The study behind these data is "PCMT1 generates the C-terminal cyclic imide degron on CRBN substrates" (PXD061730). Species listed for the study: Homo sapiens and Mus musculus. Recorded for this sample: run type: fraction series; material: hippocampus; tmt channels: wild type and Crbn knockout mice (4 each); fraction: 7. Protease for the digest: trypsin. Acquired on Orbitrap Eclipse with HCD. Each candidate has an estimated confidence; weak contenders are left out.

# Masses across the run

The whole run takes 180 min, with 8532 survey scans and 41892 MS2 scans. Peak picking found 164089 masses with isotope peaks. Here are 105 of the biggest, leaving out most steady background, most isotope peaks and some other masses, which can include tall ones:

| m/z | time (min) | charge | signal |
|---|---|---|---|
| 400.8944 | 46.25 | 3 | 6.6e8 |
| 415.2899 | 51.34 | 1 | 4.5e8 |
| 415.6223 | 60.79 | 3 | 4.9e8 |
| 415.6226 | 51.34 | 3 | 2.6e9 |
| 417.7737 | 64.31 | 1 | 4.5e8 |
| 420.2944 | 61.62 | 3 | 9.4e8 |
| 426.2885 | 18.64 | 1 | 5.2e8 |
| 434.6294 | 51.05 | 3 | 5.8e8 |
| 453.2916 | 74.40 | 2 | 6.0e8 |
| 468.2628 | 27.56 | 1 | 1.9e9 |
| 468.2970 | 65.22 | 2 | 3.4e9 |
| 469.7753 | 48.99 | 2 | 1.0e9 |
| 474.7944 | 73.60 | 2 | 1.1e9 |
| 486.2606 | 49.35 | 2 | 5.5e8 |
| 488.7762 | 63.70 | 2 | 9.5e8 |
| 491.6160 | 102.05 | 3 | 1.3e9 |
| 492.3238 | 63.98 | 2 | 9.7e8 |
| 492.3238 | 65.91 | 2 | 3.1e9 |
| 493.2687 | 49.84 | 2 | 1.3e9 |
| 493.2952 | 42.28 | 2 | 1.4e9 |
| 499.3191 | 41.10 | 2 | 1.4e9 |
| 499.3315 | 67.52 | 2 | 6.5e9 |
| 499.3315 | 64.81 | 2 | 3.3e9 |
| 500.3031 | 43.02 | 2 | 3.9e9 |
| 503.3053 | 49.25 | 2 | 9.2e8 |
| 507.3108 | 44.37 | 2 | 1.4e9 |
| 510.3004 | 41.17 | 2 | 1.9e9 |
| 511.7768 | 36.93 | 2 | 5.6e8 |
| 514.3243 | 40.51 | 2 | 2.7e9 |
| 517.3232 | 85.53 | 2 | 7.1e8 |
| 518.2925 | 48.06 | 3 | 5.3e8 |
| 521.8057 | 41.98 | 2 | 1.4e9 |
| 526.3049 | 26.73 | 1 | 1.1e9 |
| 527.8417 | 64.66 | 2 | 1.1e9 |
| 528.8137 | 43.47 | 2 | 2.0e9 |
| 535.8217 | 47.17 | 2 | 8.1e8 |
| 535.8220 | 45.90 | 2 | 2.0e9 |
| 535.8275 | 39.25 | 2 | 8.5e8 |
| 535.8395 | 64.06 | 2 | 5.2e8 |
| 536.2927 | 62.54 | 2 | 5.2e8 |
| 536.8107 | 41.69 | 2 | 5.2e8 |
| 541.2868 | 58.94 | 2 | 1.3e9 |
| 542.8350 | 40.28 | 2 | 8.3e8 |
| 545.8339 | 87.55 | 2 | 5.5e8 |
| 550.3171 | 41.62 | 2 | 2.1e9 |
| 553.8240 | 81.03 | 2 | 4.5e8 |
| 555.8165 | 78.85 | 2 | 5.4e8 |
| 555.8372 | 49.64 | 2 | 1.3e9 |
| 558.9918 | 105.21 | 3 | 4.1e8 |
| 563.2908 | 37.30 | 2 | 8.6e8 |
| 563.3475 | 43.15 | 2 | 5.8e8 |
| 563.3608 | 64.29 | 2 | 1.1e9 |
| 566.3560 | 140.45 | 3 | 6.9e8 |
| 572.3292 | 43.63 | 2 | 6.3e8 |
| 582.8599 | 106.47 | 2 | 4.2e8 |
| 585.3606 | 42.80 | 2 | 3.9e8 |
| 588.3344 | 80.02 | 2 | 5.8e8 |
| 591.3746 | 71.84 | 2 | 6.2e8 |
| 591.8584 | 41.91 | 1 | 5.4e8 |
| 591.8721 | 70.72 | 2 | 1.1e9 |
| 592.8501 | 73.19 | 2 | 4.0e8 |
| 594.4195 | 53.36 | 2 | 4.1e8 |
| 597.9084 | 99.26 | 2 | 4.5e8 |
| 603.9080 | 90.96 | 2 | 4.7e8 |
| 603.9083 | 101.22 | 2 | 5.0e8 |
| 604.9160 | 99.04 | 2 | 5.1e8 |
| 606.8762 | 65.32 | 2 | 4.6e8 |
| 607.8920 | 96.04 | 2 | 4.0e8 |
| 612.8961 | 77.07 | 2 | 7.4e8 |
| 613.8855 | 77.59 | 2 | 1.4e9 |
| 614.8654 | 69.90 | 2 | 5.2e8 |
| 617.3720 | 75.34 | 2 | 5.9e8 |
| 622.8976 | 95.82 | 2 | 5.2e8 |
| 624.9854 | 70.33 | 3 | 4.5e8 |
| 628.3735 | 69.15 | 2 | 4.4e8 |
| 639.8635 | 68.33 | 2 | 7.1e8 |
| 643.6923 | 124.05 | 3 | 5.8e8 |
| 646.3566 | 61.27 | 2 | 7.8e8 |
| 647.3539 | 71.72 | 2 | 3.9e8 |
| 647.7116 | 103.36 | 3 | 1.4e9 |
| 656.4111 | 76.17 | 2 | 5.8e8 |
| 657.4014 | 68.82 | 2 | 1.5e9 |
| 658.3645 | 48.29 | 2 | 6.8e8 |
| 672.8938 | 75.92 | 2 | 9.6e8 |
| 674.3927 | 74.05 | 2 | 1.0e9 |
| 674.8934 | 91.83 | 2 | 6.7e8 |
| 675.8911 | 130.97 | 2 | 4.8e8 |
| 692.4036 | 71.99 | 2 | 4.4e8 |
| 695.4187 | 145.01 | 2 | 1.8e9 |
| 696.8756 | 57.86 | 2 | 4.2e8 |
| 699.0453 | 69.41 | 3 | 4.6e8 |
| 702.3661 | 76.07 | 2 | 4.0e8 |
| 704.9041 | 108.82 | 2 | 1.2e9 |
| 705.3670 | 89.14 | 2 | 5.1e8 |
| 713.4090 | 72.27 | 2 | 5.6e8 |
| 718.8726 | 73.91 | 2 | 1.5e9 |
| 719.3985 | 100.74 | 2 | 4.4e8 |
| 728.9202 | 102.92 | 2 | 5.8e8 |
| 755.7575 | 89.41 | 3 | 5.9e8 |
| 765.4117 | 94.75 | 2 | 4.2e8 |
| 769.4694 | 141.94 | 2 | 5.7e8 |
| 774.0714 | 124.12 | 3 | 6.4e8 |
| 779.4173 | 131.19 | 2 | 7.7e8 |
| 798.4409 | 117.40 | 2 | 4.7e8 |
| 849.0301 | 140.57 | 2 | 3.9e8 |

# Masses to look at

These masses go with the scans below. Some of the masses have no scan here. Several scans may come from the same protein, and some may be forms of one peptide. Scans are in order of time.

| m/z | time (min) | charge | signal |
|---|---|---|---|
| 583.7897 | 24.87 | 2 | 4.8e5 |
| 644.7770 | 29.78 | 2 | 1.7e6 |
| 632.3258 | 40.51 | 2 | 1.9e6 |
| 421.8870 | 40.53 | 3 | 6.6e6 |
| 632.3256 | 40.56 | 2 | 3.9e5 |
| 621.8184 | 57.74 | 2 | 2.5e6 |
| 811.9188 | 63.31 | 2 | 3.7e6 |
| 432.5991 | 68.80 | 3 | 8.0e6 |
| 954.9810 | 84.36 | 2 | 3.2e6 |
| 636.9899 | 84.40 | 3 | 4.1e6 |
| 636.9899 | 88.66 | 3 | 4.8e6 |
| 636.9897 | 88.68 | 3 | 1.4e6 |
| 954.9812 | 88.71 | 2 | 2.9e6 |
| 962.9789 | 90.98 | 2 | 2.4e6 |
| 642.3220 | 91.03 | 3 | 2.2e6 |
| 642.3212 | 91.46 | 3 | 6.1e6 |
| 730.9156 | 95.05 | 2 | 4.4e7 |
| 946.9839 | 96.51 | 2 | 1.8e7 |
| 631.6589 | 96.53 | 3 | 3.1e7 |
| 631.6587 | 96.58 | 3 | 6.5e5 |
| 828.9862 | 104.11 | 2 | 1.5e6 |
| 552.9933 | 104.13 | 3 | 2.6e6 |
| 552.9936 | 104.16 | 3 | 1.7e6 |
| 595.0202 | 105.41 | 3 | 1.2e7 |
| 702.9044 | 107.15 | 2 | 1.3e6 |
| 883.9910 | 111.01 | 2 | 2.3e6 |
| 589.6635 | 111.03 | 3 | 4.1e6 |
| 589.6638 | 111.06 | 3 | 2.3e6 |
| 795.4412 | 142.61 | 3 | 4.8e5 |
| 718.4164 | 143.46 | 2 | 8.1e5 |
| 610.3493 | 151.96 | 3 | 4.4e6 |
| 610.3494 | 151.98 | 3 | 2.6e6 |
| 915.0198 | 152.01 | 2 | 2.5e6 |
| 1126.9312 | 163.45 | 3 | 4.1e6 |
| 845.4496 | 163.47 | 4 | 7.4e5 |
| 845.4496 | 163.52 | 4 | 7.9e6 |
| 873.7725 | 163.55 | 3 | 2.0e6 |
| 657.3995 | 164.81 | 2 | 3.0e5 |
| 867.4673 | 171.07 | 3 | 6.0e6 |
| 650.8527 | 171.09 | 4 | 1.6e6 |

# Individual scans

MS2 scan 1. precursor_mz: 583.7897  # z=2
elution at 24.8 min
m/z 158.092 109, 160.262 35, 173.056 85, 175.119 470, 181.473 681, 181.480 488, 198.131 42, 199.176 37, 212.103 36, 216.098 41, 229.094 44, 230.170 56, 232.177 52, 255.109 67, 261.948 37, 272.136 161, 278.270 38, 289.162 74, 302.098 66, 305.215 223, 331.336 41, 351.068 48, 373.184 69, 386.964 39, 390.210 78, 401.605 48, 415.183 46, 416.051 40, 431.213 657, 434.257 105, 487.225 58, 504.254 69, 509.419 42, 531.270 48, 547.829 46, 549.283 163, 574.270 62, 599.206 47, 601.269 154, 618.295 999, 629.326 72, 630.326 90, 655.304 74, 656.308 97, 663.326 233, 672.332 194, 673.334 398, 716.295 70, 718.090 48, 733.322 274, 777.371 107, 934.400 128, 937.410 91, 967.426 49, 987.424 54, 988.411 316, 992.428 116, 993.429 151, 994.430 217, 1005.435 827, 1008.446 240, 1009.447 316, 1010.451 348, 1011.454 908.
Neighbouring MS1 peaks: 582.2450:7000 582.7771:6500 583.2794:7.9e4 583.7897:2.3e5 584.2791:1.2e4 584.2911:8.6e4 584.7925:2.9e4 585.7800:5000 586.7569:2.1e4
What it could be: {"[+304.2071]-EDNNTNR": "99%"}
Assignments: 618.295 -> y5, 175.119 -> y1, 733.322 -> y6, 663.326 -> b3, 305.215 -> cleaved tag, 549.283 -> b2, 272.136 -> y2-NH3, 601.269 -> y5-NH3, 158.092 -> y1-NH3, 777.371 -> b4, 434.257 -> b1, 390.210 -> y3, 289.162 -> y2, 716.295 -> y6-NH3, 373.184 -> y3-NH3, 504.254 -> y4, 487.225 -> y4-NH3, 531.270 -> b2-H2O

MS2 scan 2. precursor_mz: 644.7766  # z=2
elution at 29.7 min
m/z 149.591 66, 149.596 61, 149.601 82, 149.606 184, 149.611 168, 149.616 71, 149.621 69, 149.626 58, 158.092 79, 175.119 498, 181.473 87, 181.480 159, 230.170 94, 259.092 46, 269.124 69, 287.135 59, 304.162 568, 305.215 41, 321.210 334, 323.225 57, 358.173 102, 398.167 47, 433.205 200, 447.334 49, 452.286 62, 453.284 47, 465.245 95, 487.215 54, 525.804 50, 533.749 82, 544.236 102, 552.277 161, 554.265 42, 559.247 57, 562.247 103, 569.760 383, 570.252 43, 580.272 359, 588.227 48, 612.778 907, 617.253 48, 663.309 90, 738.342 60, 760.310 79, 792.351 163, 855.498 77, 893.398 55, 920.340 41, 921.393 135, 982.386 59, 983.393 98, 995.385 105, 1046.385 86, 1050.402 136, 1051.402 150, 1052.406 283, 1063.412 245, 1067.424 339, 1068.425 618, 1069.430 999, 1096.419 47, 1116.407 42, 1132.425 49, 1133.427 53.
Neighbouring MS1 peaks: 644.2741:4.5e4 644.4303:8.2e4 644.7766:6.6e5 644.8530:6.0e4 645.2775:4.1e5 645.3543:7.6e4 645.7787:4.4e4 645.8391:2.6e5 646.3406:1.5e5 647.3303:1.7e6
What it could be: {"[+304.2071]-C[+57.0215]DM[+15.9949]EEER": "99%"}
Assignments: 612.778 -> parent-CH4SO++, 304.162 -> y2, 175.119 -> y1, 580.272 -> b2, 433.205 -> y3, 792.351 -> b4-CH4SO, 552.277 -> a2, 921.393 -> b5-CH4SO, 562.247 -> y4, 544.236 -> y4-H2O, 465.245 -> b1, 663.309 -> b3-CH4SO, 760.310 -> y6-CH4SO, 158.092 -> y1-NH3, 287.135 -> y2-NH3, 1096.419 -> b6-H2O, 305.215 -> cleaved tag

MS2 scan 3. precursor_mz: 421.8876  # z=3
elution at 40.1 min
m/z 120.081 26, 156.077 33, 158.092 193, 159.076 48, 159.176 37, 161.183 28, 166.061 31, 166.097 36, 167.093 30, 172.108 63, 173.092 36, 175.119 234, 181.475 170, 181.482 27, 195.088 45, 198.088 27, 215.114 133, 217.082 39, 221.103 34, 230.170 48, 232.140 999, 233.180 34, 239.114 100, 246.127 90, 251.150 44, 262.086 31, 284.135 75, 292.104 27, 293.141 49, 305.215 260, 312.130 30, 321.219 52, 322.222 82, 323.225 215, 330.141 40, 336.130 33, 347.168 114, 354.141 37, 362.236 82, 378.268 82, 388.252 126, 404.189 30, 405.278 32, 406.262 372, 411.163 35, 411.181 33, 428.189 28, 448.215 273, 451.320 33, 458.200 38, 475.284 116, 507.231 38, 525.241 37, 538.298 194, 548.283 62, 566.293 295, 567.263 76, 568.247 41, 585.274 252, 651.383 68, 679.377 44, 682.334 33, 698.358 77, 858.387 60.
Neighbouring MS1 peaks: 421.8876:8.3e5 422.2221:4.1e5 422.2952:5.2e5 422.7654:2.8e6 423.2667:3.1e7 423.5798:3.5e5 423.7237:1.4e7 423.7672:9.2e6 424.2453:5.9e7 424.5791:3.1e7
What it could be: {"[+304.2071]-TC[+57.0215]IHTN[+0.9840]GR": "99%"}
Assignments: 232.140 -> y2, 406.262 -> b1, 566.293 -> b2, 448.215 -> y4, 305.215 -> cleaved tag, 585.274 -> y5, 175.119 -> y1, 538.298 -> a2, 158.092 -> y1-NH3, 215.114 -> y2-NH3, 347.168 -> y3, 239.114 -> int(HT), 378.268 -> a1, 698.358 -> y6, 567.263 -> y5-H2O, 284.135 -> y5-H2O++, 651.383 -> a3, 548.283 -> b2-H2O, 858.387 -> y7, 293.141 -> y5++, 251.150 -> int(IH), 679.377 -> b3, 568.247 -> y5-NH3, 330.141 -> y3-NH3, 217.082 -> int(TN[+0.9840]), 354.141 -> int(HTN[+0.9840]), 411.163 -> int(HTN[+0.9840]G), 221.103 -> int(HT-H2O), 336.130 -> int(HTN[+0.9840]-H2O), 411.181 -> int(C[+57.0215]IH)

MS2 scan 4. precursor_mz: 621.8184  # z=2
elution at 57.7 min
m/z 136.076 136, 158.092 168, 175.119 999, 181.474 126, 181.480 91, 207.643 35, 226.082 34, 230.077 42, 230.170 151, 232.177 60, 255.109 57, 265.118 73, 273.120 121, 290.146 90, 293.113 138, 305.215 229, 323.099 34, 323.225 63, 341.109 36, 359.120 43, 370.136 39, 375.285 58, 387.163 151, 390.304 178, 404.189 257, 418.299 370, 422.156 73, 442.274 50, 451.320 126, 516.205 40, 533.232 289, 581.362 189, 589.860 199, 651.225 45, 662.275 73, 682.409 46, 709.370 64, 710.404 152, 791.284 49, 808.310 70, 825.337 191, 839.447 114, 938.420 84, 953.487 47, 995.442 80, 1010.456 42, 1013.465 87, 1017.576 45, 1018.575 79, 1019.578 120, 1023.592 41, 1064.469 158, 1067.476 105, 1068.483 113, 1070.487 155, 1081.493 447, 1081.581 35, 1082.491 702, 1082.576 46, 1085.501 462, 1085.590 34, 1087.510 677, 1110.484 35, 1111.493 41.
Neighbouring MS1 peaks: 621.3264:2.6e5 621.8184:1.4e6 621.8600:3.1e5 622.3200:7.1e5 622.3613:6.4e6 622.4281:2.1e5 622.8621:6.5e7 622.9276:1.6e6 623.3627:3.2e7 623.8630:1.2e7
What it could be: {"[+304.2071]-IYEENDR": "99%"}
Assignments: 175.119 -> y1, 418.299 -> b1, 533.232 -> y4, 404.189 -> y3, 305.215 -> cleaved tag, 825.337 -> y6, 581.362 -> b2, 390.304 -> a1, 158.092 -> y1-NH3, 710.404 -> b3, 387.163 -> y3-NH3, 293.113 -> int(YE), 136.076 -> imm(Y), 273.120 -> y2-NH3, 839.447 -> b4, 290.146 -> y2, 422.156 -> int(YEE), 265.118 -> int(YE-CO), 662.275 -> y5, 808.310 -> y6-NH3, 953.487 -> b5, 682.409 -> a3, 359.120 -> int(END), 230.077 -> int(ND), 516.205 -> y4-NH3, 341.109 -> int(END-H2O)

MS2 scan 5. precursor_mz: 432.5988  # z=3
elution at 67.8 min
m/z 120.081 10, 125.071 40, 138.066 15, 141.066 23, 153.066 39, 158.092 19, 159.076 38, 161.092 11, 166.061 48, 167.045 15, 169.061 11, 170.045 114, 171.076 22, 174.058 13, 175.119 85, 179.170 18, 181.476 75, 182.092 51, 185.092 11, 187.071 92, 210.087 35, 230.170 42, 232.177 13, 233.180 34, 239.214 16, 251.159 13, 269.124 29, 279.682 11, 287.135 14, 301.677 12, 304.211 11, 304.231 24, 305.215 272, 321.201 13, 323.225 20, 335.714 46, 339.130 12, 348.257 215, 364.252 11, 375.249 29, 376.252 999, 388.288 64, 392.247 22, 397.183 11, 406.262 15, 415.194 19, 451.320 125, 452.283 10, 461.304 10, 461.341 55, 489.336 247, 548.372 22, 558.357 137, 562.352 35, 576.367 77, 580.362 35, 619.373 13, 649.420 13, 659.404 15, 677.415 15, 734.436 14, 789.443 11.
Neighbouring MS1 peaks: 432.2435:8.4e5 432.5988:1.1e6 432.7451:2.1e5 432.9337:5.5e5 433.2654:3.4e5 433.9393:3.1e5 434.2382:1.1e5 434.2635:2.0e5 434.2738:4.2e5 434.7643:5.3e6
What it could be: no confident match

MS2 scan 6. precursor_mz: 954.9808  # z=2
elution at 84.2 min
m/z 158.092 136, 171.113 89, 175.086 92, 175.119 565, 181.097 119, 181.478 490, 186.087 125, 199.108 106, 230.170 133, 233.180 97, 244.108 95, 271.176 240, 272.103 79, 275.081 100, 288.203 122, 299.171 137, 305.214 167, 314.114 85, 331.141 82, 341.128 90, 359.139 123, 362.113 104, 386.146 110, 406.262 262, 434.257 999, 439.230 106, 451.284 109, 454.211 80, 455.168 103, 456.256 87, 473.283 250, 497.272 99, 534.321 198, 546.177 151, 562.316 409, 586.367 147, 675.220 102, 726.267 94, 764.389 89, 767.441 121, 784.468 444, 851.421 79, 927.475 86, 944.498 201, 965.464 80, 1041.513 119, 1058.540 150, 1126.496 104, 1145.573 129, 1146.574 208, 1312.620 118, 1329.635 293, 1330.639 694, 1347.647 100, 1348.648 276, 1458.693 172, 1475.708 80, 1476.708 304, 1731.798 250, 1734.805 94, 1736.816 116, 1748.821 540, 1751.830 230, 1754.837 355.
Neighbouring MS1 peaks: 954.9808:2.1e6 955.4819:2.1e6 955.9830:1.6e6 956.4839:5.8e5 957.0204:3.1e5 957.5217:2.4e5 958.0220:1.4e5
What it could be: {"[+304.2071]-EQW[+15.9949]SNC[+57.0215]PTIGQIR": "90%"}
Assignments: 434.257 -> b1, 175.119 -> y1, 784.468 -> y7, 562.316 -> b2, 1329.635 -> y11-H2O, 406.262 -> a1, 473.283 -> y4, 271.176 -> y2-NH3, 944.498 -> y8, 534.321 -> a2, 305.214 -> cleaved tag, 1058.540 -> y9, 586.367 -> y5, 299.171 -> int(IGQ), 158.092 -> y1-NH3, 1145.573 -> y10, 186.087 -> int(GQ), 359.139 -> int(C[+57.0215]PT), 288.203 -> y2, 767.441 -> y7-NH3, 181.097 -> int(PT-H2O), 1041.513 -> y9-NH3, 199.108 -> int(PT), 362.113 -> int(SNC[+57.0215]), 275.081 -> int(NC[+57.0215]), 1347.647 -> y11, 497.272 -> int(PTIGQ), 341.128 -> int(C[+57.0215]PT-H2O), 171.113 -> int(IG), 764.389 -> b3, 456.256 -> y4-NH3, 927.475 -> y8-NH3, 331.141 -> int(QW[+15.9949]), 965.464 -> b5, 1475.708 -> y12, 851.421 -> b4

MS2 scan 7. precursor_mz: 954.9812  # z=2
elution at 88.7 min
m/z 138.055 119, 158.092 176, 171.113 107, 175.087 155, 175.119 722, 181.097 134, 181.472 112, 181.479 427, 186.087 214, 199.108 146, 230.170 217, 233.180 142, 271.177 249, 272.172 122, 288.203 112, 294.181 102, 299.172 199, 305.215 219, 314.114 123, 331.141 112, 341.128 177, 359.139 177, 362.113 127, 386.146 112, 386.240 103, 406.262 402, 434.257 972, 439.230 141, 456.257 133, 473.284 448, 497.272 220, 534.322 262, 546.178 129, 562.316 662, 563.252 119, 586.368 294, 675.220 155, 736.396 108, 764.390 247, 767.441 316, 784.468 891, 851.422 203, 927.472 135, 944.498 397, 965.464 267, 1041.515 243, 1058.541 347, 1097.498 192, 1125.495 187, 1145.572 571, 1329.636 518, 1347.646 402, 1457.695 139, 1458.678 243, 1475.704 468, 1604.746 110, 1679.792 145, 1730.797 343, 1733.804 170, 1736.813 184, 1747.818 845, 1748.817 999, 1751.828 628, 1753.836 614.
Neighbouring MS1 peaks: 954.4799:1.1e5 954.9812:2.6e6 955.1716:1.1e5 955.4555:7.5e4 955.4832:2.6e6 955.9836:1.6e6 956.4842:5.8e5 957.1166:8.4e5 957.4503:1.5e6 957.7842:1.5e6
Same precursor as scan 6, but 4 min later. Shared peaks include scan 6's y4, y5, y7, y8, y9, y10, y11 and y12.
What it could be: {"[+304.2071]-EQW[+15.9949]SNC[+57.0215]PTIGQIR": "90%"}
Assignments: 434.257 -> b1, 784.468 -> y7, 175.119 -> y1, 562.316 -> b2, 1145.572 -> y10, 1329.636 -> y11-H2O, 1475.704 -> y12, 473.284 -> y4, 1347.646 -> y11, 406.262 -> a1, 944.498 -> y8, 1058.541 -> y9, 767.441 -> y7-NH3, 586.368 -> y5, 965.464 -> b5, 534.322 -> a2, 271.177 -> y2-NH3, 764.390 -> b3, 1458.678 -> y12-NH3, 1041.515 -> y9-NH3, 497.272 -> int(PTIGQ), 305.215 -> cleaved tag, 186.087 -> int(GQ), 851.422 -> b4, 299.172 -> int(IGQ), 1097.498 -> a6, 1125.495 -> b6, 341.128 -> int(C[+57.0215]PT-H2O), 359.139 -> int(C[+57.0215]PT), 158.092 -> y1-NH3, 199.108 -> int(PT), 1457.695 -> y12-H2O, 927.472 -> y8-NH3, 181.097 -> int(PT-H2O), 456.257 -> y4-NH3, 362.113 -> int(SNC[+57.0215]), 288.203 -> y2, 331.141 -> int(QW[+15.9949]), 1604.746 -> b11-NH3, 736.396 -> a3, 171.113 -> int(IG)

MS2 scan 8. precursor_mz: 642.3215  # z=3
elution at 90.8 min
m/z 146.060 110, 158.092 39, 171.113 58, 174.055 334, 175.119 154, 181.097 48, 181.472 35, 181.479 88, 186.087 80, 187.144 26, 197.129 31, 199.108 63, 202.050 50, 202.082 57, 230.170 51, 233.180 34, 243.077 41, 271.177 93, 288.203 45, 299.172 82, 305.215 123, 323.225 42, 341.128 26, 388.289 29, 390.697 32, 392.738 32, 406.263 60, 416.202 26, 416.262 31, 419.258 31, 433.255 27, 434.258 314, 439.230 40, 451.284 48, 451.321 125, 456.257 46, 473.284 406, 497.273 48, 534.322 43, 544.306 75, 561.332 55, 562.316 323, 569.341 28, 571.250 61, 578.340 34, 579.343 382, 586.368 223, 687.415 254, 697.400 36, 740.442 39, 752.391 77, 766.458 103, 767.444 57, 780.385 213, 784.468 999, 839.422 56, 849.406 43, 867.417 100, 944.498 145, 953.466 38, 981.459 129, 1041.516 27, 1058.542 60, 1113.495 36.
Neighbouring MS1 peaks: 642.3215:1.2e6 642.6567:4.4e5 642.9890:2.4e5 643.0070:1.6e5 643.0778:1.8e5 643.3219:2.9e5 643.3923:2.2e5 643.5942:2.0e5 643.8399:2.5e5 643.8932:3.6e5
Against scan 7, this peptide measures about 15.99 Da heavier. Recurring here: that scan's b2, y1, y2, y4, y5, y7, y8 and y9. Shifted by that mass: scan 7's b3 to 780.385, b4 to 867.417, b5 to 981.459.
What it could be: {"[+304.2071]-EQW[+31.9898]SNC[+57.0215]PTIGQIR": "90%"}
Assignments: 784.468 -> y7, 473.284 -> y4, 562.316 -> b2, 434.258 -> b1, 687.415 -> y6, 586.368 -> y5, 780.385 -> b3, 175.119 -> y1, 944.498 -> y8, 981.459 -> b5, 305.215 -> cleaved tag, 766.458 -> y7-H2O, 867.417 -> b4, 271.177 -> y2-NH3, 299.172 -> int(IGQ), 186.087 -> int(GQ), 752.391 -> a3, 544.306 -> b2-H2O, 199.108 -> int(PT), 406.263 -> a1, 1058.542 -> y9, 171.113 -> int(IG), 767.444 -> y7-NH3, 202.082 -> int(SN), 839.422 -> a4, 497.273 -> int(PTIGQ), 181.097 -> int(PT-H2O), 456.257 -> y4-NH3, 288.203 -> y2, 849.406 -> b4-H2O, 534.322 -> a2, 158.092 -> y1-NH3, 953.466 -> a5, 392.738 -> y7++, 416.262 -> y3, 569.341 -> y5-NH3, 1041.516 -> y9-NH3

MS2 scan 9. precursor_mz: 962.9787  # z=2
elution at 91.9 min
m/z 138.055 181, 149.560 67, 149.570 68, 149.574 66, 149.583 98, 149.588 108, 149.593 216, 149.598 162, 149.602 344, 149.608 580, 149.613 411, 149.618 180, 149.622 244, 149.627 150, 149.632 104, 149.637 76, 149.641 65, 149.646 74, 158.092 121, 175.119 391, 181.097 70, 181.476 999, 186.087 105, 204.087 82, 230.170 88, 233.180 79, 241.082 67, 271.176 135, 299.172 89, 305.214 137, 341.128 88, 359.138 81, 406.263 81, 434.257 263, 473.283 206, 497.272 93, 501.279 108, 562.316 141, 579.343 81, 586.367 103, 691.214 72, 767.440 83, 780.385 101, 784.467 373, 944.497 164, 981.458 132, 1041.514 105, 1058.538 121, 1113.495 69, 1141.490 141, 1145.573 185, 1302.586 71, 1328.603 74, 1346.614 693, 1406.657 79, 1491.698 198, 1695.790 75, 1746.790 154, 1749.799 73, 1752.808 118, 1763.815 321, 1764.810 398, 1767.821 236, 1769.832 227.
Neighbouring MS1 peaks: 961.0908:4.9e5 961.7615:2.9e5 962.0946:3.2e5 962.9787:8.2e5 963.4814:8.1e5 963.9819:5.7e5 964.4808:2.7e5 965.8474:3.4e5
The same neutral mass as scan 8, at another charge. Shared peaks include that scan's b3, b5, y1, y4, y5, y7, y8 and y9.
What it could be: {"[+304.2071]-EQW[+31.9898]SNC[+57.0215]PTIGQIR": "90%"}
Assignments: 1346.614 -> y11-NH3, 175.119 -> y1, 784.467 -> y7, 434.257 -> b1, 473.283 -> y4, 1491.698 -> y12, 1145.573 -> y10, 944.497 -> y8, 562.316 -> b2, 1141.490 -> b6, 305.214 -> cleaved tag, 271.176 -> y2-NH3, 981.458 -> b5, 158.092 -> y1-NH3, 1058.538 -> y9, 1041.514 -> y9-NH3, 586.367 -> y5, 780.385 -> b3, 497.272 -> int(PTIGQ), 299.172 -> int(IGQ), 341.128 -> int(C[+57.0215]PT-H2O), 767.440 -> y7-NH3, 359.138 -> int(C[+57.0215]PT), 406.263 -> a1, 1113.495 -> a6

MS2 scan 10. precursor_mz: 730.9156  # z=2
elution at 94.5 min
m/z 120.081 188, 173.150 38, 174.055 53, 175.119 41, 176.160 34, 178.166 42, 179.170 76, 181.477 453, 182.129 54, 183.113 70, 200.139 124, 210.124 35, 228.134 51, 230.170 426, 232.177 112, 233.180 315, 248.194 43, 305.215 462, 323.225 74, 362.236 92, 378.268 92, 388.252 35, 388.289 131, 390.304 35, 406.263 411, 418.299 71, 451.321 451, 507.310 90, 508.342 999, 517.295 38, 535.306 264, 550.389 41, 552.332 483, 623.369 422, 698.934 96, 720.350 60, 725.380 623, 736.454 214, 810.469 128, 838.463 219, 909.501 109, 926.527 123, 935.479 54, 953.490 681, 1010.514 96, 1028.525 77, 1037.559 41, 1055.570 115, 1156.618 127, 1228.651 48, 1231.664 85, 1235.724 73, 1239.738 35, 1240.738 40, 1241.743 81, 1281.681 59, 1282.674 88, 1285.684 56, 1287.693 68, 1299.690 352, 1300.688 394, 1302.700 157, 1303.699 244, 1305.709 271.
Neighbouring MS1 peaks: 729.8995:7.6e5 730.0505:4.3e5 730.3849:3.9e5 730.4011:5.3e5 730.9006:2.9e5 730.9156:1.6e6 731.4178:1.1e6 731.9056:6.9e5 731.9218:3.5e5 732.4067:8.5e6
What it could be: {"[+304.2071]-TEW[+3.9949]LDGK[+304.2071]": "90%"}
Assignments: 508.342 -> y2, 953.490 -> b5, 725.380 -> b3, 305.215 -> cleaved tag, 451.321 -> y1, 623.369 -> y3, 406.263 -> b1, 535.306 -> b2, 838.463 -> b4, 736.454 -> y4, 810.469 -> a4, 926.527 -> y5, 1055.570 -> y6, 909.501 -> y5-NH3, 1010.514 -> b6, 378.268 -> a1, 507.310 -> a2, 935.479 -> b5-H2O, 1037.559 -> y6-H2O, 517.295 -> b2-H2O

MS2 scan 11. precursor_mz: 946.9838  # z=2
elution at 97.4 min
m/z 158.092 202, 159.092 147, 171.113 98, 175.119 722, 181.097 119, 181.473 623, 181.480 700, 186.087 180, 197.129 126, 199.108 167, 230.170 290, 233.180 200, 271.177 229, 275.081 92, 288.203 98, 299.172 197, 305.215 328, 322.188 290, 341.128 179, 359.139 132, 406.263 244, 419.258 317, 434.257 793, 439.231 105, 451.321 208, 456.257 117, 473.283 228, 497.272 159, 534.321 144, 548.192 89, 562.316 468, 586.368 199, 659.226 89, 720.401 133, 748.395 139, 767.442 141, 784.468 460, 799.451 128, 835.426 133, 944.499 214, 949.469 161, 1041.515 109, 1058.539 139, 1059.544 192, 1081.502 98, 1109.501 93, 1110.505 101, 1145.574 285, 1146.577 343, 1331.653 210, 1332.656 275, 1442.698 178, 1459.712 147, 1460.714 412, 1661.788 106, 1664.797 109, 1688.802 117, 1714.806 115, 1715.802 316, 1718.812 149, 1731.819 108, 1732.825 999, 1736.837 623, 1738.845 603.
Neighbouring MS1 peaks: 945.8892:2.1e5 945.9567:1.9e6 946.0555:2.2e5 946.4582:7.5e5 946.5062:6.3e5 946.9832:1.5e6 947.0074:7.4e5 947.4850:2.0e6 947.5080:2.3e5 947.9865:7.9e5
Compared with scan 6, the neutral mass is about 15.99 Da lighter. The peaks in common include scan 6's y1, y2, y4, y5, y7, y8, y9 and y10. Shifted by that mass: that scan's b3 to 748.395, b4 to 835.426, b5 to 949.469, y11 to 1331.653, y12 to 1459.712.
What it could be: {"[+304.2071]-EQWSNC[+57.0215]PTIGQIR": "99%"}
Assignments: 434.257 -> b1, 175.119 -> y1, 562.316 -> b2, 784.468 -> y7, 1146.577 -> y10 iso1, 305.215 -> cleaved tag, 1145.574 -> y10, 1332.656 -> y11 iso1, 406.263 -> a1, 271.177 -> y2-NH3, 473.283 -> y4, 944.499 -> y8, 1331.653 -> y11, 158.092 -> y1-NH3, 586.368 -> y5, 299.172 -> int(IGQ), 341.128 -> int(C[+57.0215]PT-H2O), 1442.698 -> y12-NH3, 949.469 -> b5, 497.272 -> int(PTIGQ), 159.092 -> imm(W), 1459.712 -> y12, 534.321 -> a2, 767.442 -> y7-NH3, 748.395 -> b3, 1058.539 -> y9, 835.426 -> b4, 720.401 -> a3, 359.139 -> int(C[+57.0215]PT), 456.257 -> y4-NH3, 1041.515 -> y9-NH3, 1110.505 -> b6 iso1, 288.203 -> y2, 1081.502 -> a6, 1109.501 -> b6, 548.192 -> int(WSNC[+57.0215])

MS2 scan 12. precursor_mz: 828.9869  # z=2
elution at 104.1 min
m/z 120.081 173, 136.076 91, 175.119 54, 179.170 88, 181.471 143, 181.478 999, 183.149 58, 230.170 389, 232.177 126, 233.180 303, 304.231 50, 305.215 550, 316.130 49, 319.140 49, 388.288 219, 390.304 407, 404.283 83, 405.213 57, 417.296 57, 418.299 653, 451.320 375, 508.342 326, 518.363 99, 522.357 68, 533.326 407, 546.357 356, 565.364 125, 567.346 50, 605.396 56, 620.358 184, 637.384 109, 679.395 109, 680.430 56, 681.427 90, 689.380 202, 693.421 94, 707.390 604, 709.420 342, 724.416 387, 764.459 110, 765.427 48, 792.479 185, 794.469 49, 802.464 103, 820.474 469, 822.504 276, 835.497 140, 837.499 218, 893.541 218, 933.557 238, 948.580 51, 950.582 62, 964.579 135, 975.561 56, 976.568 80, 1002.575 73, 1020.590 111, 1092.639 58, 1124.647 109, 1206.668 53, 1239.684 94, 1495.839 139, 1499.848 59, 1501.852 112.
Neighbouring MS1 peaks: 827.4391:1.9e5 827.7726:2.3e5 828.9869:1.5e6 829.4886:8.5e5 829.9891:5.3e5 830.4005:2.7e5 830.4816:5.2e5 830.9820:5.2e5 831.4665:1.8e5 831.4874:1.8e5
What it could be: {"[+304.2071]-LDSSIISEGK[+304.2071]": "99%"}
Assignments: 418.299 -> b1, 707.390 -> b4, 305.215 -> cleaved tag, 820.474 -> b5, 390.304 -> a1, 533.326 -> b2, 724.416 -> y4, 451.320 -> y1, 508.342 -> y2, 933.557 -> b6, 837.499 -> y5, 689.380 -> b4-H2O, 792.479 -> a5, 620.358 -> b3, 1020.590 -> b7, 637.384 -> y3, 1124.647 -> y8, 679.395 -> a4, 802.464 -> b5-H2O, 1239.684 -> y9, 1002.575 -> b7-H2O, 950.582 -> y6

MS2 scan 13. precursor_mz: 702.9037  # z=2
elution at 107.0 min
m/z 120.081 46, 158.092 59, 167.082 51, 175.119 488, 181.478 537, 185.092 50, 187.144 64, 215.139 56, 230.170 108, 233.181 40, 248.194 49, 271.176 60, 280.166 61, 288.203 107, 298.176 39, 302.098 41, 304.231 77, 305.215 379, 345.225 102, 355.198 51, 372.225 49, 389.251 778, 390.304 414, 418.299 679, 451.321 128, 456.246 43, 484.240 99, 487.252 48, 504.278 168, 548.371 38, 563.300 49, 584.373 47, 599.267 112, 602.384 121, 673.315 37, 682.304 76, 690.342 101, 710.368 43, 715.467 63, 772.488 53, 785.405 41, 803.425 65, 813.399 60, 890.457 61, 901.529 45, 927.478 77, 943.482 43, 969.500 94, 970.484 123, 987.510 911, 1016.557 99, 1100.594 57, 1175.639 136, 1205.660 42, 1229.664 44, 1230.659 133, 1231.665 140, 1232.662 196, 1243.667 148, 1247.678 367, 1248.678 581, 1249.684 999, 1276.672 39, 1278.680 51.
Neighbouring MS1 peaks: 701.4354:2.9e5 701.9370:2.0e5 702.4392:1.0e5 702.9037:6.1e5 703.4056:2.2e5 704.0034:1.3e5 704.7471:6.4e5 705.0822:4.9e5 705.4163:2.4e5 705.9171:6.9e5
What it could be: {"[+304.2071]-LPSLGEDTLR": "99%"}
Assignments: 987.510 -> y9, 389.251 -> y3, 418.299 -> b1, 175.119 -> y1, 390.304 -> a1, 305.215 -> cleaved tag, 504.278 -> y4, 970.484 -> y9-NH3, 602.384 -> b3, 599.267 -> int(PSLGED), 288.203 -> y2, 690.342 -> y6, 1016.557 -> b7, 484.240 -> int(PSLGE), 969.500 -> y9-H2O, 803.425 -> y7, 187.144 -> int(TL-CO), 715.467 -> b4, 890.457 -> y8, 280.166 -> int(PSL-H2O), 271.176 -> y2-NH3, 158.092 -> y1-NH3, 215.139 -> int(TL), 772.488 -> b5, 355.198 -> int(PSLG), 167.082 -> int(PS-H2O), 185.092 -> int(PS), 372.225 -> y3-NH3, 487.252 -> y4-NH3, 584.373 -> b3-H2O, 901.529 -> b6, 302.098 -> int(GED), 298.176 -> int(PSL), 673.315 -> y6-NH3

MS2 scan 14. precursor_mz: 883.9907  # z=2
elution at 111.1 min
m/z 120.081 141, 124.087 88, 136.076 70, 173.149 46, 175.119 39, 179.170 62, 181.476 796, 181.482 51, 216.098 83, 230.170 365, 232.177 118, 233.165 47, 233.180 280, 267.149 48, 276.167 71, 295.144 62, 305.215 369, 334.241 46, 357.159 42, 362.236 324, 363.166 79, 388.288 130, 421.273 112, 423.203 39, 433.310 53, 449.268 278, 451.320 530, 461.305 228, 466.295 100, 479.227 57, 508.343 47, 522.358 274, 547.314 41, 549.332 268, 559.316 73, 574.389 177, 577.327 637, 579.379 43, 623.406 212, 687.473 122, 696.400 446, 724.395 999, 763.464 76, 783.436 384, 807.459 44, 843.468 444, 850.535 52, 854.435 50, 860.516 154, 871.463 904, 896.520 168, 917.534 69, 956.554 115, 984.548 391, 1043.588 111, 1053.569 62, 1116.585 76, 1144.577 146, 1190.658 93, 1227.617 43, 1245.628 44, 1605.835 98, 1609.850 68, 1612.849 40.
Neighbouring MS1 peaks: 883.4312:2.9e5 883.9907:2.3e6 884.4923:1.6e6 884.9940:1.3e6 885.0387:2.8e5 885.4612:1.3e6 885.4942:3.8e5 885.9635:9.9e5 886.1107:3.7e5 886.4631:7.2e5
What it could be: {"[+304.2071]-GSQFFIC[+57.0215]TAK[+304.2071]": "99%"}
Assignments: 724.395 -> b4, 871.463 -> b5, 577.327 -> b3, 451.320 -> y1, 696.400 -> a4, 843.468 -> a5, 984.548 -> b6, 783.436 -> y4, 305.215 -> cleaved tag, 362.236 -> b1, 449.268 -> b2, 522.358 -> y2, 549.332 -> a3, 623.406 -> y3, 896.520 -> y5, 1144.577 -> b7, 120.081 -> imm(F), 956.554 -> a6, 421.273 -> a2, 1043.588 -> y6, 1190.658 -> y7, 216.098 -> int(SQ), 363.166 -> int(SQF), 1116.585 -> a7, 559.316 -> b3-H2O, 295.144 -> int(FF), 433.310 -> y1-H2O, 854.435 -> b5-NH3, 267.149 -> int(FF-CO), 334.241 -> a1, 1245.628 -> b8, 1227.617 -> b8-H2O, 423.203 -> int(QFF)

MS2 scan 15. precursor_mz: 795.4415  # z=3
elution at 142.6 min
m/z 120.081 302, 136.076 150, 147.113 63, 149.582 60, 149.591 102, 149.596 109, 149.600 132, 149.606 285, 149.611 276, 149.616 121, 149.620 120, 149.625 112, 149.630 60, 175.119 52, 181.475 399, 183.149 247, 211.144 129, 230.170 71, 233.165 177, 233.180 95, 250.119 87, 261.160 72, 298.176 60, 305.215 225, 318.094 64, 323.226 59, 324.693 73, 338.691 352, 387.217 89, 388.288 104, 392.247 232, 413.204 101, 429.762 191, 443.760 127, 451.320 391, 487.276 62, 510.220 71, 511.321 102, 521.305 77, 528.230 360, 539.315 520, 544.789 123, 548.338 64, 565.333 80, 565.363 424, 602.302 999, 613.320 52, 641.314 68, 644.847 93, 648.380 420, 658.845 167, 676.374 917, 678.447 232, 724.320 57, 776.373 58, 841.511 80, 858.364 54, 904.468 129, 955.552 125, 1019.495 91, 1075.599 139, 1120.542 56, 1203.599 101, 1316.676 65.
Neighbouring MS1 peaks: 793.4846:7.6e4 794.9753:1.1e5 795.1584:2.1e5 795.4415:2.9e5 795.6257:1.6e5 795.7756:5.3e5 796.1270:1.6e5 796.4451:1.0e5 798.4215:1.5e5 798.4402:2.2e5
What it could be: {"[+304.2071]-SFHPLSDDLINYINK[+304.2071]": "99%"}
Assignments: 602.302 -> b8++, 676.374 -> b3, 539.315 -> b2, 565.363 -> y2, 648.380 -> a3, 451.320 -> y1, 528.230 -> int(PLSDD), 338.691 -> b3++, 120.081 -> imm(F), 183.149 -> int(PL-CO), 678.447 -> y3, 392.247 -> b1, 305.215 -> cleaved tag, 658.845 -> b9++, 136.076 -> imm(Y), 211.144 -> int(PL), 443.760 -> b5++, 955.552 -> y5, 544.789 -> b7++, 511.321 -> a2, 413.204 -> int(PLSD), 1203.599 -> b8, 387.217 -> b4++, 841.511 -> y4, 521.305 -> b2-H2O, 641.314 -> int(PLSDDL), 1316.676 -> b9, 318.094 -> int(SDD), 548.338 -> y2-NH3, 487.276 -> b6++, 298.176 -> int(PLS)

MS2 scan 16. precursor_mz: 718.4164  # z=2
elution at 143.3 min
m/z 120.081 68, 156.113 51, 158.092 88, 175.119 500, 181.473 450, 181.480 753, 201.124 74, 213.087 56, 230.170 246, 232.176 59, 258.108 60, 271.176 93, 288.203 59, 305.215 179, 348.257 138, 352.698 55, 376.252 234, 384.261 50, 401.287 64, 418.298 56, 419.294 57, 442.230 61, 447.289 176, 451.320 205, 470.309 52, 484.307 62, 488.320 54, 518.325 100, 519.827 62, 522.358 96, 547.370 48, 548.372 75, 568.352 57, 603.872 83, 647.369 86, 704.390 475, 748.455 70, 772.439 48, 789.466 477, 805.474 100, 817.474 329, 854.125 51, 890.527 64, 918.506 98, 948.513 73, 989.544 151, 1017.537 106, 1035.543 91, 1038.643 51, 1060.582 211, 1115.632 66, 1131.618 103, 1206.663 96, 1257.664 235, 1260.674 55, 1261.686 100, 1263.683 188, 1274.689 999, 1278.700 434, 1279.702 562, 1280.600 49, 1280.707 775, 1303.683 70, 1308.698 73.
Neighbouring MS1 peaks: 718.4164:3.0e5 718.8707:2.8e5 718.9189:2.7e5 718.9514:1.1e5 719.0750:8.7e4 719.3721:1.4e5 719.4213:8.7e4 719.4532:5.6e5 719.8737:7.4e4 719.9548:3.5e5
What it could be: {"[+304.2071]-AAAEGLMSLLR": "99%"}
Assignments: 175.119 -> y1, 789.466 -> y7, 704.390 -> b5, 817.474 -> b6, 376.252 -> b1, 1060.582 -> y10, 305.215 -> cleaved tag, 447.289 -> b2, 989.544 -> y9, 348.257 -> a1, 1017.537 -> b8-H2O, 518.325 -> b3, 918.506 -> y8, 271.176 -> y2-NH3, 1035.543 -> b8, 158.092 -> y1-NH3, 647.369 -> b4, 948.513 -> b7, 401.287 -> y3, 258.108 -> int(AEG), 288.203 -> y2, 419.294 -> a2, 488.320 -> y4, 470.309 -> y4-H2O, 384.261 -> y3-NH3, 772.439 -> y7-NH3

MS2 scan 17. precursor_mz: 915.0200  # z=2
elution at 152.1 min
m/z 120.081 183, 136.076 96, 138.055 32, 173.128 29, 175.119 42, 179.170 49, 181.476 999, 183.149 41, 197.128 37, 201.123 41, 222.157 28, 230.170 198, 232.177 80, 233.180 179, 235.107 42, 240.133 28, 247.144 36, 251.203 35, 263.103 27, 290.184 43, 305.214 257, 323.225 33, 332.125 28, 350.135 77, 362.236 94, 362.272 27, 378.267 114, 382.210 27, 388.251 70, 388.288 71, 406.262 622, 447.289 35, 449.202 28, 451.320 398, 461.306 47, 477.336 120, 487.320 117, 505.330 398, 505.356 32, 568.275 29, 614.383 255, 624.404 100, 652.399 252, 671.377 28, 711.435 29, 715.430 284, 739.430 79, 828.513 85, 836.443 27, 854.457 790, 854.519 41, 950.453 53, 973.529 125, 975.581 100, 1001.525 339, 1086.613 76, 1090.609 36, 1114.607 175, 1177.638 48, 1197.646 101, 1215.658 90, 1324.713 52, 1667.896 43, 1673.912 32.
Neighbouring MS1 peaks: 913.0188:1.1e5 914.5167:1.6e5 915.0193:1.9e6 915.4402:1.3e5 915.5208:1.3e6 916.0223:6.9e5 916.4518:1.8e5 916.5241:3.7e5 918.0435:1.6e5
What it could be: {"[+304.2071]-TVFSDFLTYK[+304.2071]": "99%"}
Assignments: 854.457 -> b5, 406.262 -> b1, 451.320 -> y1, 505.330 -> b2, 1001.525 -> b6, 715.430 -> y3, 305.214 -> cleaved tag, 614.383 -> y2, 652.399 -> b3, 120.081 -> imm(F), 1114.607 -> b7, 973.529 -> a6, 477.336 -> a2, 487.320 -> b2-H2O, 378.267 -> a1, 1197.646 -> b8-H2O, 975.581 -> y5, 624.404 -> a3, 136.076 -> imm(Y), 1215.658 -> b8, 828.513 -> y4, 739.430 -> b4, 350.135 -> int(FSD), 1086.613 -> a7, 1324.713 -> y8, 1177.638 -> y7, 235.107 -> int(FS), 247.144 -> int(VF), 1090.609 -> y6, 711.435 -> a4, 449.202 -> int(VFSD), 332.125 -> int(FSD-H2O), 836.443 -> b5-H2O, 263.103 -> int(DF)

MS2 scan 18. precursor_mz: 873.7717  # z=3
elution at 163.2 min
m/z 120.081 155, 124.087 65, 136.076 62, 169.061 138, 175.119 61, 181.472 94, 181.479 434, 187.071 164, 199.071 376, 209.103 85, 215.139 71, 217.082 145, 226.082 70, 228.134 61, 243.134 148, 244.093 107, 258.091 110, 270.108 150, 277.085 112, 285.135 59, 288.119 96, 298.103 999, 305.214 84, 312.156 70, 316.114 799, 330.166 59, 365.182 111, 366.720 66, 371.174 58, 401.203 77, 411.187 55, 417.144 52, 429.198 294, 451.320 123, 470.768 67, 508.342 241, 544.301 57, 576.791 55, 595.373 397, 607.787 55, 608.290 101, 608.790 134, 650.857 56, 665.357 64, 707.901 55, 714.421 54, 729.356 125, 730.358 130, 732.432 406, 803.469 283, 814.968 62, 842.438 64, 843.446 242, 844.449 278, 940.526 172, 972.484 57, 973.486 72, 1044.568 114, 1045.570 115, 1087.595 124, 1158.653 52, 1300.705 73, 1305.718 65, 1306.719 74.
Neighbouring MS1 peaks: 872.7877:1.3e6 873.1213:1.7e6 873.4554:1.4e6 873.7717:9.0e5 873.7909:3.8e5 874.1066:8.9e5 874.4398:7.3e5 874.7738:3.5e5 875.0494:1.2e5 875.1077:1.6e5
What it could be: {"[+42.0106]-GSELESAM[+15.9949]ETLINVFHAHSGK[+304.2071]": "99%"}
Assignments: 298.103 -> b3-H2O, 316.114 -> b3, 732.432 -> y4, 595.373 -> y3, 199.071 -> int(SE-H2O), 429.198 -> b4, 803.469 -> y5, 508.342 -> y2, 940.526 -> y6, 187.071 -> b2, 120.081 -> imm(F), 243.134 -> int(EL), 217.082 -> int(SE), 169.061 -> b2-H2O, 1087.595 -> y7, 451.320 -> y1, 277.085 -> int(M[+15.9949]E), 288.119 -> a3, 209.103 -> int(HA), 305.214 -> cleaved tag, 401.203 -> a4, 1300.705 -> y9, 215.139 -> int(TL), 312.156 -> int(SEL-H2O), 470.768 -> y6++, 366.720 -> y4++, 228.134 -> int(IN), 330.166 -> int(SEL), 285.135 -> int(FH), 544.301 -> y7++, 650.857 -> y9++, 411.187 -> b4-H2O, 714.421 -> y4-H2O

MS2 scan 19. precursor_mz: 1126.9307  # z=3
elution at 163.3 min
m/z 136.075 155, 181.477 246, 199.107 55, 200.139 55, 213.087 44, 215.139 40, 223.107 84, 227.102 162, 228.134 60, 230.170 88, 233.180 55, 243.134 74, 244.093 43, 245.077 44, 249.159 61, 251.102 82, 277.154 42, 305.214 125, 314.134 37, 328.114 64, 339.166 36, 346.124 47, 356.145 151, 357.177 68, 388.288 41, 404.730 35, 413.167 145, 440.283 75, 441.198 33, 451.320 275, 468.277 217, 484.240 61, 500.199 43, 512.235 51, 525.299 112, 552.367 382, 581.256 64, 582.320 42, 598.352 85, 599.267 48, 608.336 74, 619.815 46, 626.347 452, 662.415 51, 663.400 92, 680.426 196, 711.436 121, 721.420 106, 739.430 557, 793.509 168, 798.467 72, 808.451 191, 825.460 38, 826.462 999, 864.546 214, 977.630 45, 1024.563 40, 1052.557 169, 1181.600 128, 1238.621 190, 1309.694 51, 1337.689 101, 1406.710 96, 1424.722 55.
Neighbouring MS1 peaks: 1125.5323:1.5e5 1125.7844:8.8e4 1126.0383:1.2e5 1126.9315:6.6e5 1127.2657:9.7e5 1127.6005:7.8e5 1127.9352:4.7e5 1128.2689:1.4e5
What it could be: {"[+304.2071]-YGTISPEEGVSYLENLDETIALQTK[+304.2071]": "99%"}
Assignments: 826.462 -> b5, 739.430 -> b4, 626.347 -> b3, 552.367 -> y2, 451.320 -> y1, 468.277 -> b1, 864.546 -> y5, 680.426 -> y3, 808.451 -> b5-H2O, 1238.621 -> b9, 1052.557 -> b7, 793.509 -> y4, 227.102 -> int(PE), 136.075 -> imm(Y), 356.145 -> int(PEE), 413.167 -> int(PEEG), 1181.600 -> b8, 305.214 -> cleaved tag, 711.436 -> a4, 525.299 -> b2, 721.420 -> b4-H2O, 1337.689 -> b10, 1406.710 -> b11-H2O, 663.400 -> y3-NH3, 598.352 -> a3, 223.107 -> int(SY-CO), 251.102 -> int(SY), 440.283 -> a1, 243.134 -> int(LE), 608.336 -> b3-H2O, 798.467 -> a5, 357.177 -> int(LEN), 328.114 -> int(DET-H2O), 249.159 -> int(YL-CO), 228.134 -> int(NL), 1424.722 -> b11, 200.139 -> int(NL-CO), 199.107 -> int(PE-CO), 1309.694 -> a10, 512.235 -> int(PEEGV), 662.415 -> y3-H2O, 599.267 -> int(PEEGVS), 346.124 -> int(DET), 977.630 -> y6, 245.077 -> int(DE), 244.093 -> int(EN), 277.154 -> int(YL), 215.139 -> int(TI), 1024.563 -> a7, 314.134 -> int(SPE), 339.166 -> int(LEN-H2O)

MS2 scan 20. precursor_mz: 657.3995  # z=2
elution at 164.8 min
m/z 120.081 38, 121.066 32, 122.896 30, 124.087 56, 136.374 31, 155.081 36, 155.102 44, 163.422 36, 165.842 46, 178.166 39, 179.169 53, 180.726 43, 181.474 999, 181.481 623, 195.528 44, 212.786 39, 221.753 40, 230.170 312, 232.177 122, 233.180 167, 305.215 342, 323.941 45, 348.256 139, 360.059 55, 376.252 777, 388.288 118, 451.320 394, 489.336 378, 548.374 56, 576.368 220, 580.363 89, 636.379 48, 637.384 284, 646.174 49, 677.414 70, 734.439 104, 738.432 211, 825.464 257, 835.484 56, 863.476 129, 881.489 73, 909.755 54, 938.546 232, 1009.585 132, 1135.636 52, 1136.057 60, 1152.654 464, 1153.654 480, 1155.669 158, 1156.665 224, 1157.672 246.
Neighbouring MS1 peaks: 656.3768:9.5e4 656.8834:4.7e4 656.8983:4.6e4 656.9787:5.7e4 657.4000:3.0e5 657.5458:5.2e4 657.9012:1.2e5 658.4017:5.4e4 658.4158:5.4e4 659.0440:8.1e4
What it could be: {"[+304.2071]-ALSTGEK[+304.2071]": "99%"}
Assignments: 376.252 -> b1, 451.320 -> y1, 489.336 -> b2, 305.215 -> cleaved tag, 637.384 -> y3, 825.464 -> y5, 938.546 -> y6, 576.368 -> b3, 738.432 -> y4, 348.256 -> a1, 863.476 -> b6, 734.439 -> b5, 580.363 -> y2, 677.414 -> b4, 548.374 -> a3, 835.484 -> a6

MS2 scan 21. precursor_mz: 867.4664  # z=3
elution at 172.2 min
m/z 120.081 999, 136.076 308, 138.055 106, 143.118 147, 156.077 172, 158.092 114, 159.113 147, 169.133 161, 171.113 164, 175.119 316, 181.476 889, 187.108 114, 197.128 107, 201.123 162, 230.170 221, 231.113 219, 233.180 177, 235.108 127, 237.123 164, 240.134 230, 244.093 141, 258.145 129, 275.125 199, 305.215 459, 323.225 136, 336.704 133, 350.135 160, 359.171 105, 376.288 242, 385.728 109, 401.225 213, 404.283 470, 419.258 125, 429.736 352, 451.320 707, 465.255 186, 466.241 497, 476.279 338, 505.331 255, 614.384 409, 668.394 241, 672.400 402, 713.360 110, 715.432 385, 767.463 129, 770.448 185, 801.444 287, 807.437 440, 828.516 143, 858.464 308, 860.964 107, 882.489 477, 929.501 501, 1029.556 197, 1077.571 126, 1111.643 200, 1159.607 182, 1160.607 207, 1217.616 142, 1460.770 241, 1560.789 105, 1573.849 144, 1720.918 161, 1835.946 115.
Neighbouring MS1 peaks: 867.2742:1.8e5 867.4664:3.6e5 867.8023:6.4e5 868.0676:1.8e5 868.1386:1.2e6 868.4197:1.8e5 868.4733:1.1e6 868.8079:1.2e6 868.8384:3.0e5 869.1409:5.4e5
Compared with scan 17, this peptide measures about 771.35 Da heavier. The peaks in common include scan 17's y1, y2, y3 and y4.
What it could be: {"[+304.2071]-NGPVEGAFTVFSDFLTYK[+304.2071]": "99%"}
Assignments: 120.081 -> imm(F), 451.320 -> y1, 929.501 -> b7, 305.215 -> cleaved tag, 614.384 -> y2, 672.400 -> b4, 715.432 -> y3, 476.279 -> b2, 136.076 -> imm(Y), 858.464 -> b6, 801.444 -> b5, 1160.607 -> b9-H2O iso1, 1159.607 -> b9-H2O, 350.135 -> int(FSD), 828.516 -> y4, 419.258 -> b1

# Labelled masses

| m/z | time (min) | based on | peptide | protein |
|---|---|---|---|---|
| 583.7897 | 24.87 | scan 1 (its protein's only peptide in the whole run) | [+304.2071]-EDNNTNR | Gnal (rests on one peptide) |
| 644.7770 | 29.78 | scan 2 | [+304.2071]-C[+57.0215]DM[+15.9949]EEER | Rab3b |
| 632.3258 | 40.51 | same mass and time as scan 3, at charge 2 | [+304.2071]-TC[+57.0215]IHTN[+0.9840]GR | Ctsb |
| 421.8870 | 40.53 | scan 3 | [+304.2071]-TC[+57.0215]IHTN[+0.9840]GR | Ctsb |
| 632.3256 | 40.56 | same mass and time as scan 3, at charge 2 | [+304.2071]-TC[+57.0215]IHTN[+0.9840]GR | Ctsb |
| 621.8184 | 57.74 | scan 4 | [+304.2071]-IYEENDR | Scg3 |
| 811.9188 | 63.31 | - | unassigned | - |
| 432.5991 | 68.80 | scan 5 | unassigned | - |
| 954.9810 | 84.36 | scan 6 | [+304.2071]-EQW[+15.9949]SNC[+57.0215]PTIGQIR | Ctsb |
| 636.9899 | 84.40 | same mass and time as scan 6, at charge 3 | [+304.2071]-EQW[+15.9949]SNC[+57.0215]PTIGQIR | Ctsb |
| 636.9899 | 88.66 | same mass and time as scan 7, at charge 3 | [+304.2071]-EQW[+15.9949]SNC[+57.0215]PTIGQIR | Ctsb |
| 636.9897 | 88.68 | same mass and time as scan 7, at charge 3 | [+304.2071]-EQW[+15.9949]SNC[+57.0215]PTIGQIR | Ctsb |
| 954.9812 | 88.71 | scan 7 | [+304.2071]-EQW[+15.9949]SNC[+57.0215]PTIGQIR | Ctsb |
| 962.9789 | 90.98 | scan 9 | [+304.2071]-EQW[+31.9898]SNC[+57.0215]PTIGQIR | Ctsb |
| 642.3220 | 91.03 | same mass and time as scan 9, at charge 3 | [+304.2071]-EQW[+31.9898]SNC[+57.0215]PTIGQIR | Ctsb |
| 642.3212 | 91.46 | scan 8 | [+304.2071]-EQW[+31.9898]SNC[+57.0215]PTIGQIR | Ctsb |
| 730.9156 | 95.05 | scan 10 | [+304.2071]-TEW[+3.9949]LDGK[+304.2071] | Ppia (or a close relative) |
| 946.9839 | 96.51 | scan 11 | [+304.2071]-EQWSNC[+57.0215]PTIGQIR | Ctsb |
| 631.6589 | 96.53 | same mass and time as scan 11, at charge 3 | [+304.2071]-EQWSNC[+57.0215]PTIGQIR | Ctsb |
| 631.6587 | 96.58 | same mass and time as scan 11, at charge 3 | [+304.2071]-EQWSNC[+57.0215]PTIGQIR | Ctsb |
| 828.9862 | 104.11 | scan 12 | [+304.2071]-LDSSIISEGK[+304.2071] | Cdc27 |
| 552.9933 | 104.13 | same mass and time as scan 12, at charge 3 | [+304.2071]-LDSSIISEGK[+304.2071] | Cdc27 |
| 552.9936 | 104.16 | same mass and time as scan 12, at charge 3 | [+304.2071]-LDSSIISEGK[+304.2071] | Cdc27 |
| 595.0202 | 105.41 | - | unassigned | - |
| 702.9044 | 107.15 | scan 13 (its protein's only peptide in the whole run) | [+304.2071]-LPSLGEDTLR | Lrfn2 (rests on one peptide) |
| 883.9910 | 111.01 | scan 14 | [+304.2071]-GSQFFIC[+57.0215]TAK[+304.2071] | Ppia (or a close relative) |
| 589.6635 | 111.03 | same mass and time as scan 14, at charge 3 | [+304.2071]-GSQFFIC[+57.0215]TAK[+304.2071] | Ppia (or a close relative) |
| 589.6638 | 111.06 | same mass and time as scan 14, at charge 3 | [+304.2071]-GSQFFIC[+57.0215]TAK[+304.2071] | Ppia (or a close relative) |
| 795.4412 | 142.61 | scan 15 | [+304.2071]-SFHPLSDDLINYINK[+304.2071] | Ctsb |
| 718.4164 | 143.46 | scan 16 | [+304.2071]-AAAEGLMSLLR | Cdc27 |
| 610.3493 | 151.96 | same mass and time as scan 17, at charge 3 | [+304.2071]-TVFSDFLTYK[+304.2071] | Ctsb |
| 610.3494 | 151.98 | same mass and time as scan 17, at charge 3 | [+304.2071]-TVFSDFLTYK[+304.2071] | Ctsb |
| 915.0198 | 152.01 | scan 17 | [+304.2071]-TVFSDFLTYK[+304.2071] | Ctsb |
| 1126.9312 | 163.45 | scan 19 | [+304.2071]-YGTISPEEGVSYLENLDETIALQTK[+304.2071] | Scg3 |
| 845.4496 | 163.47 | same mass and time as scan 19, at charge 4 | [+304.2071]-YGTISPEEGVSYLENLDETIALQTK[+304.2071] | Scg3 |
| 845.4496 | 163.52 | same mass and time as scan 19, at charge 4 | [+304.2071]-YGTISPEEGVSYLENLDETIALQTK[+304.2071] | Scg3 |
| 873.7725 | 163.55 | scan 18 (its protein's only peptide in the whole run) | [+42.0106]-GSELESAM[+15.9949]ETLINVFHAHSGK[+304.2071] | S100a1 (rests on one peptide) |
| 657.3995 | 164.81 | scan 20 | [+304.2071]-ALSTGEK[+304.2071] | Ppia (or a close relative) |
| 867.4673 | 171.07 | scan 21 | [+304.2071]-NGPVEGAFTVFSDFLTYK[+304.2071] | Ctsb |
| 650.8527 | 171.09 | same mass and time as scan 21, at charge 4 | [+304.2071]-NGPVEGAFTVFSDFLTYK[+304.2071] | Ctsb |

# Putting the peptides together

- Scans 3, 6, 7, 8, 9, 11, 15, 17 and 21: 5 peptides of Cathepsin B (Ctsb, P10605). These scans cover residues 22-36, 88-100, 121-128 and 246-263 of its 339 residues.
- Scans 4 and 19: 2 peptides of Secretogranin-3 (Scg3, P47867). These scans cover residues 162-168 and 319-343 of its 471 residues.
- Scans 10, 14 and 20: 3 peptides of Peptidyl-prolyl cis-trans isomerase A (Ppia, P17742). These scans cover residues 38-44 and 109-125 of its 164 residues. Each could also come from a close relative.
- Scans 12 and 16: 2 peptides of Cell division cycle protein 27 homolog (Cdc27, A2A6Q5). These scans cover residues 433-442 and 458-468 of its 825 residues.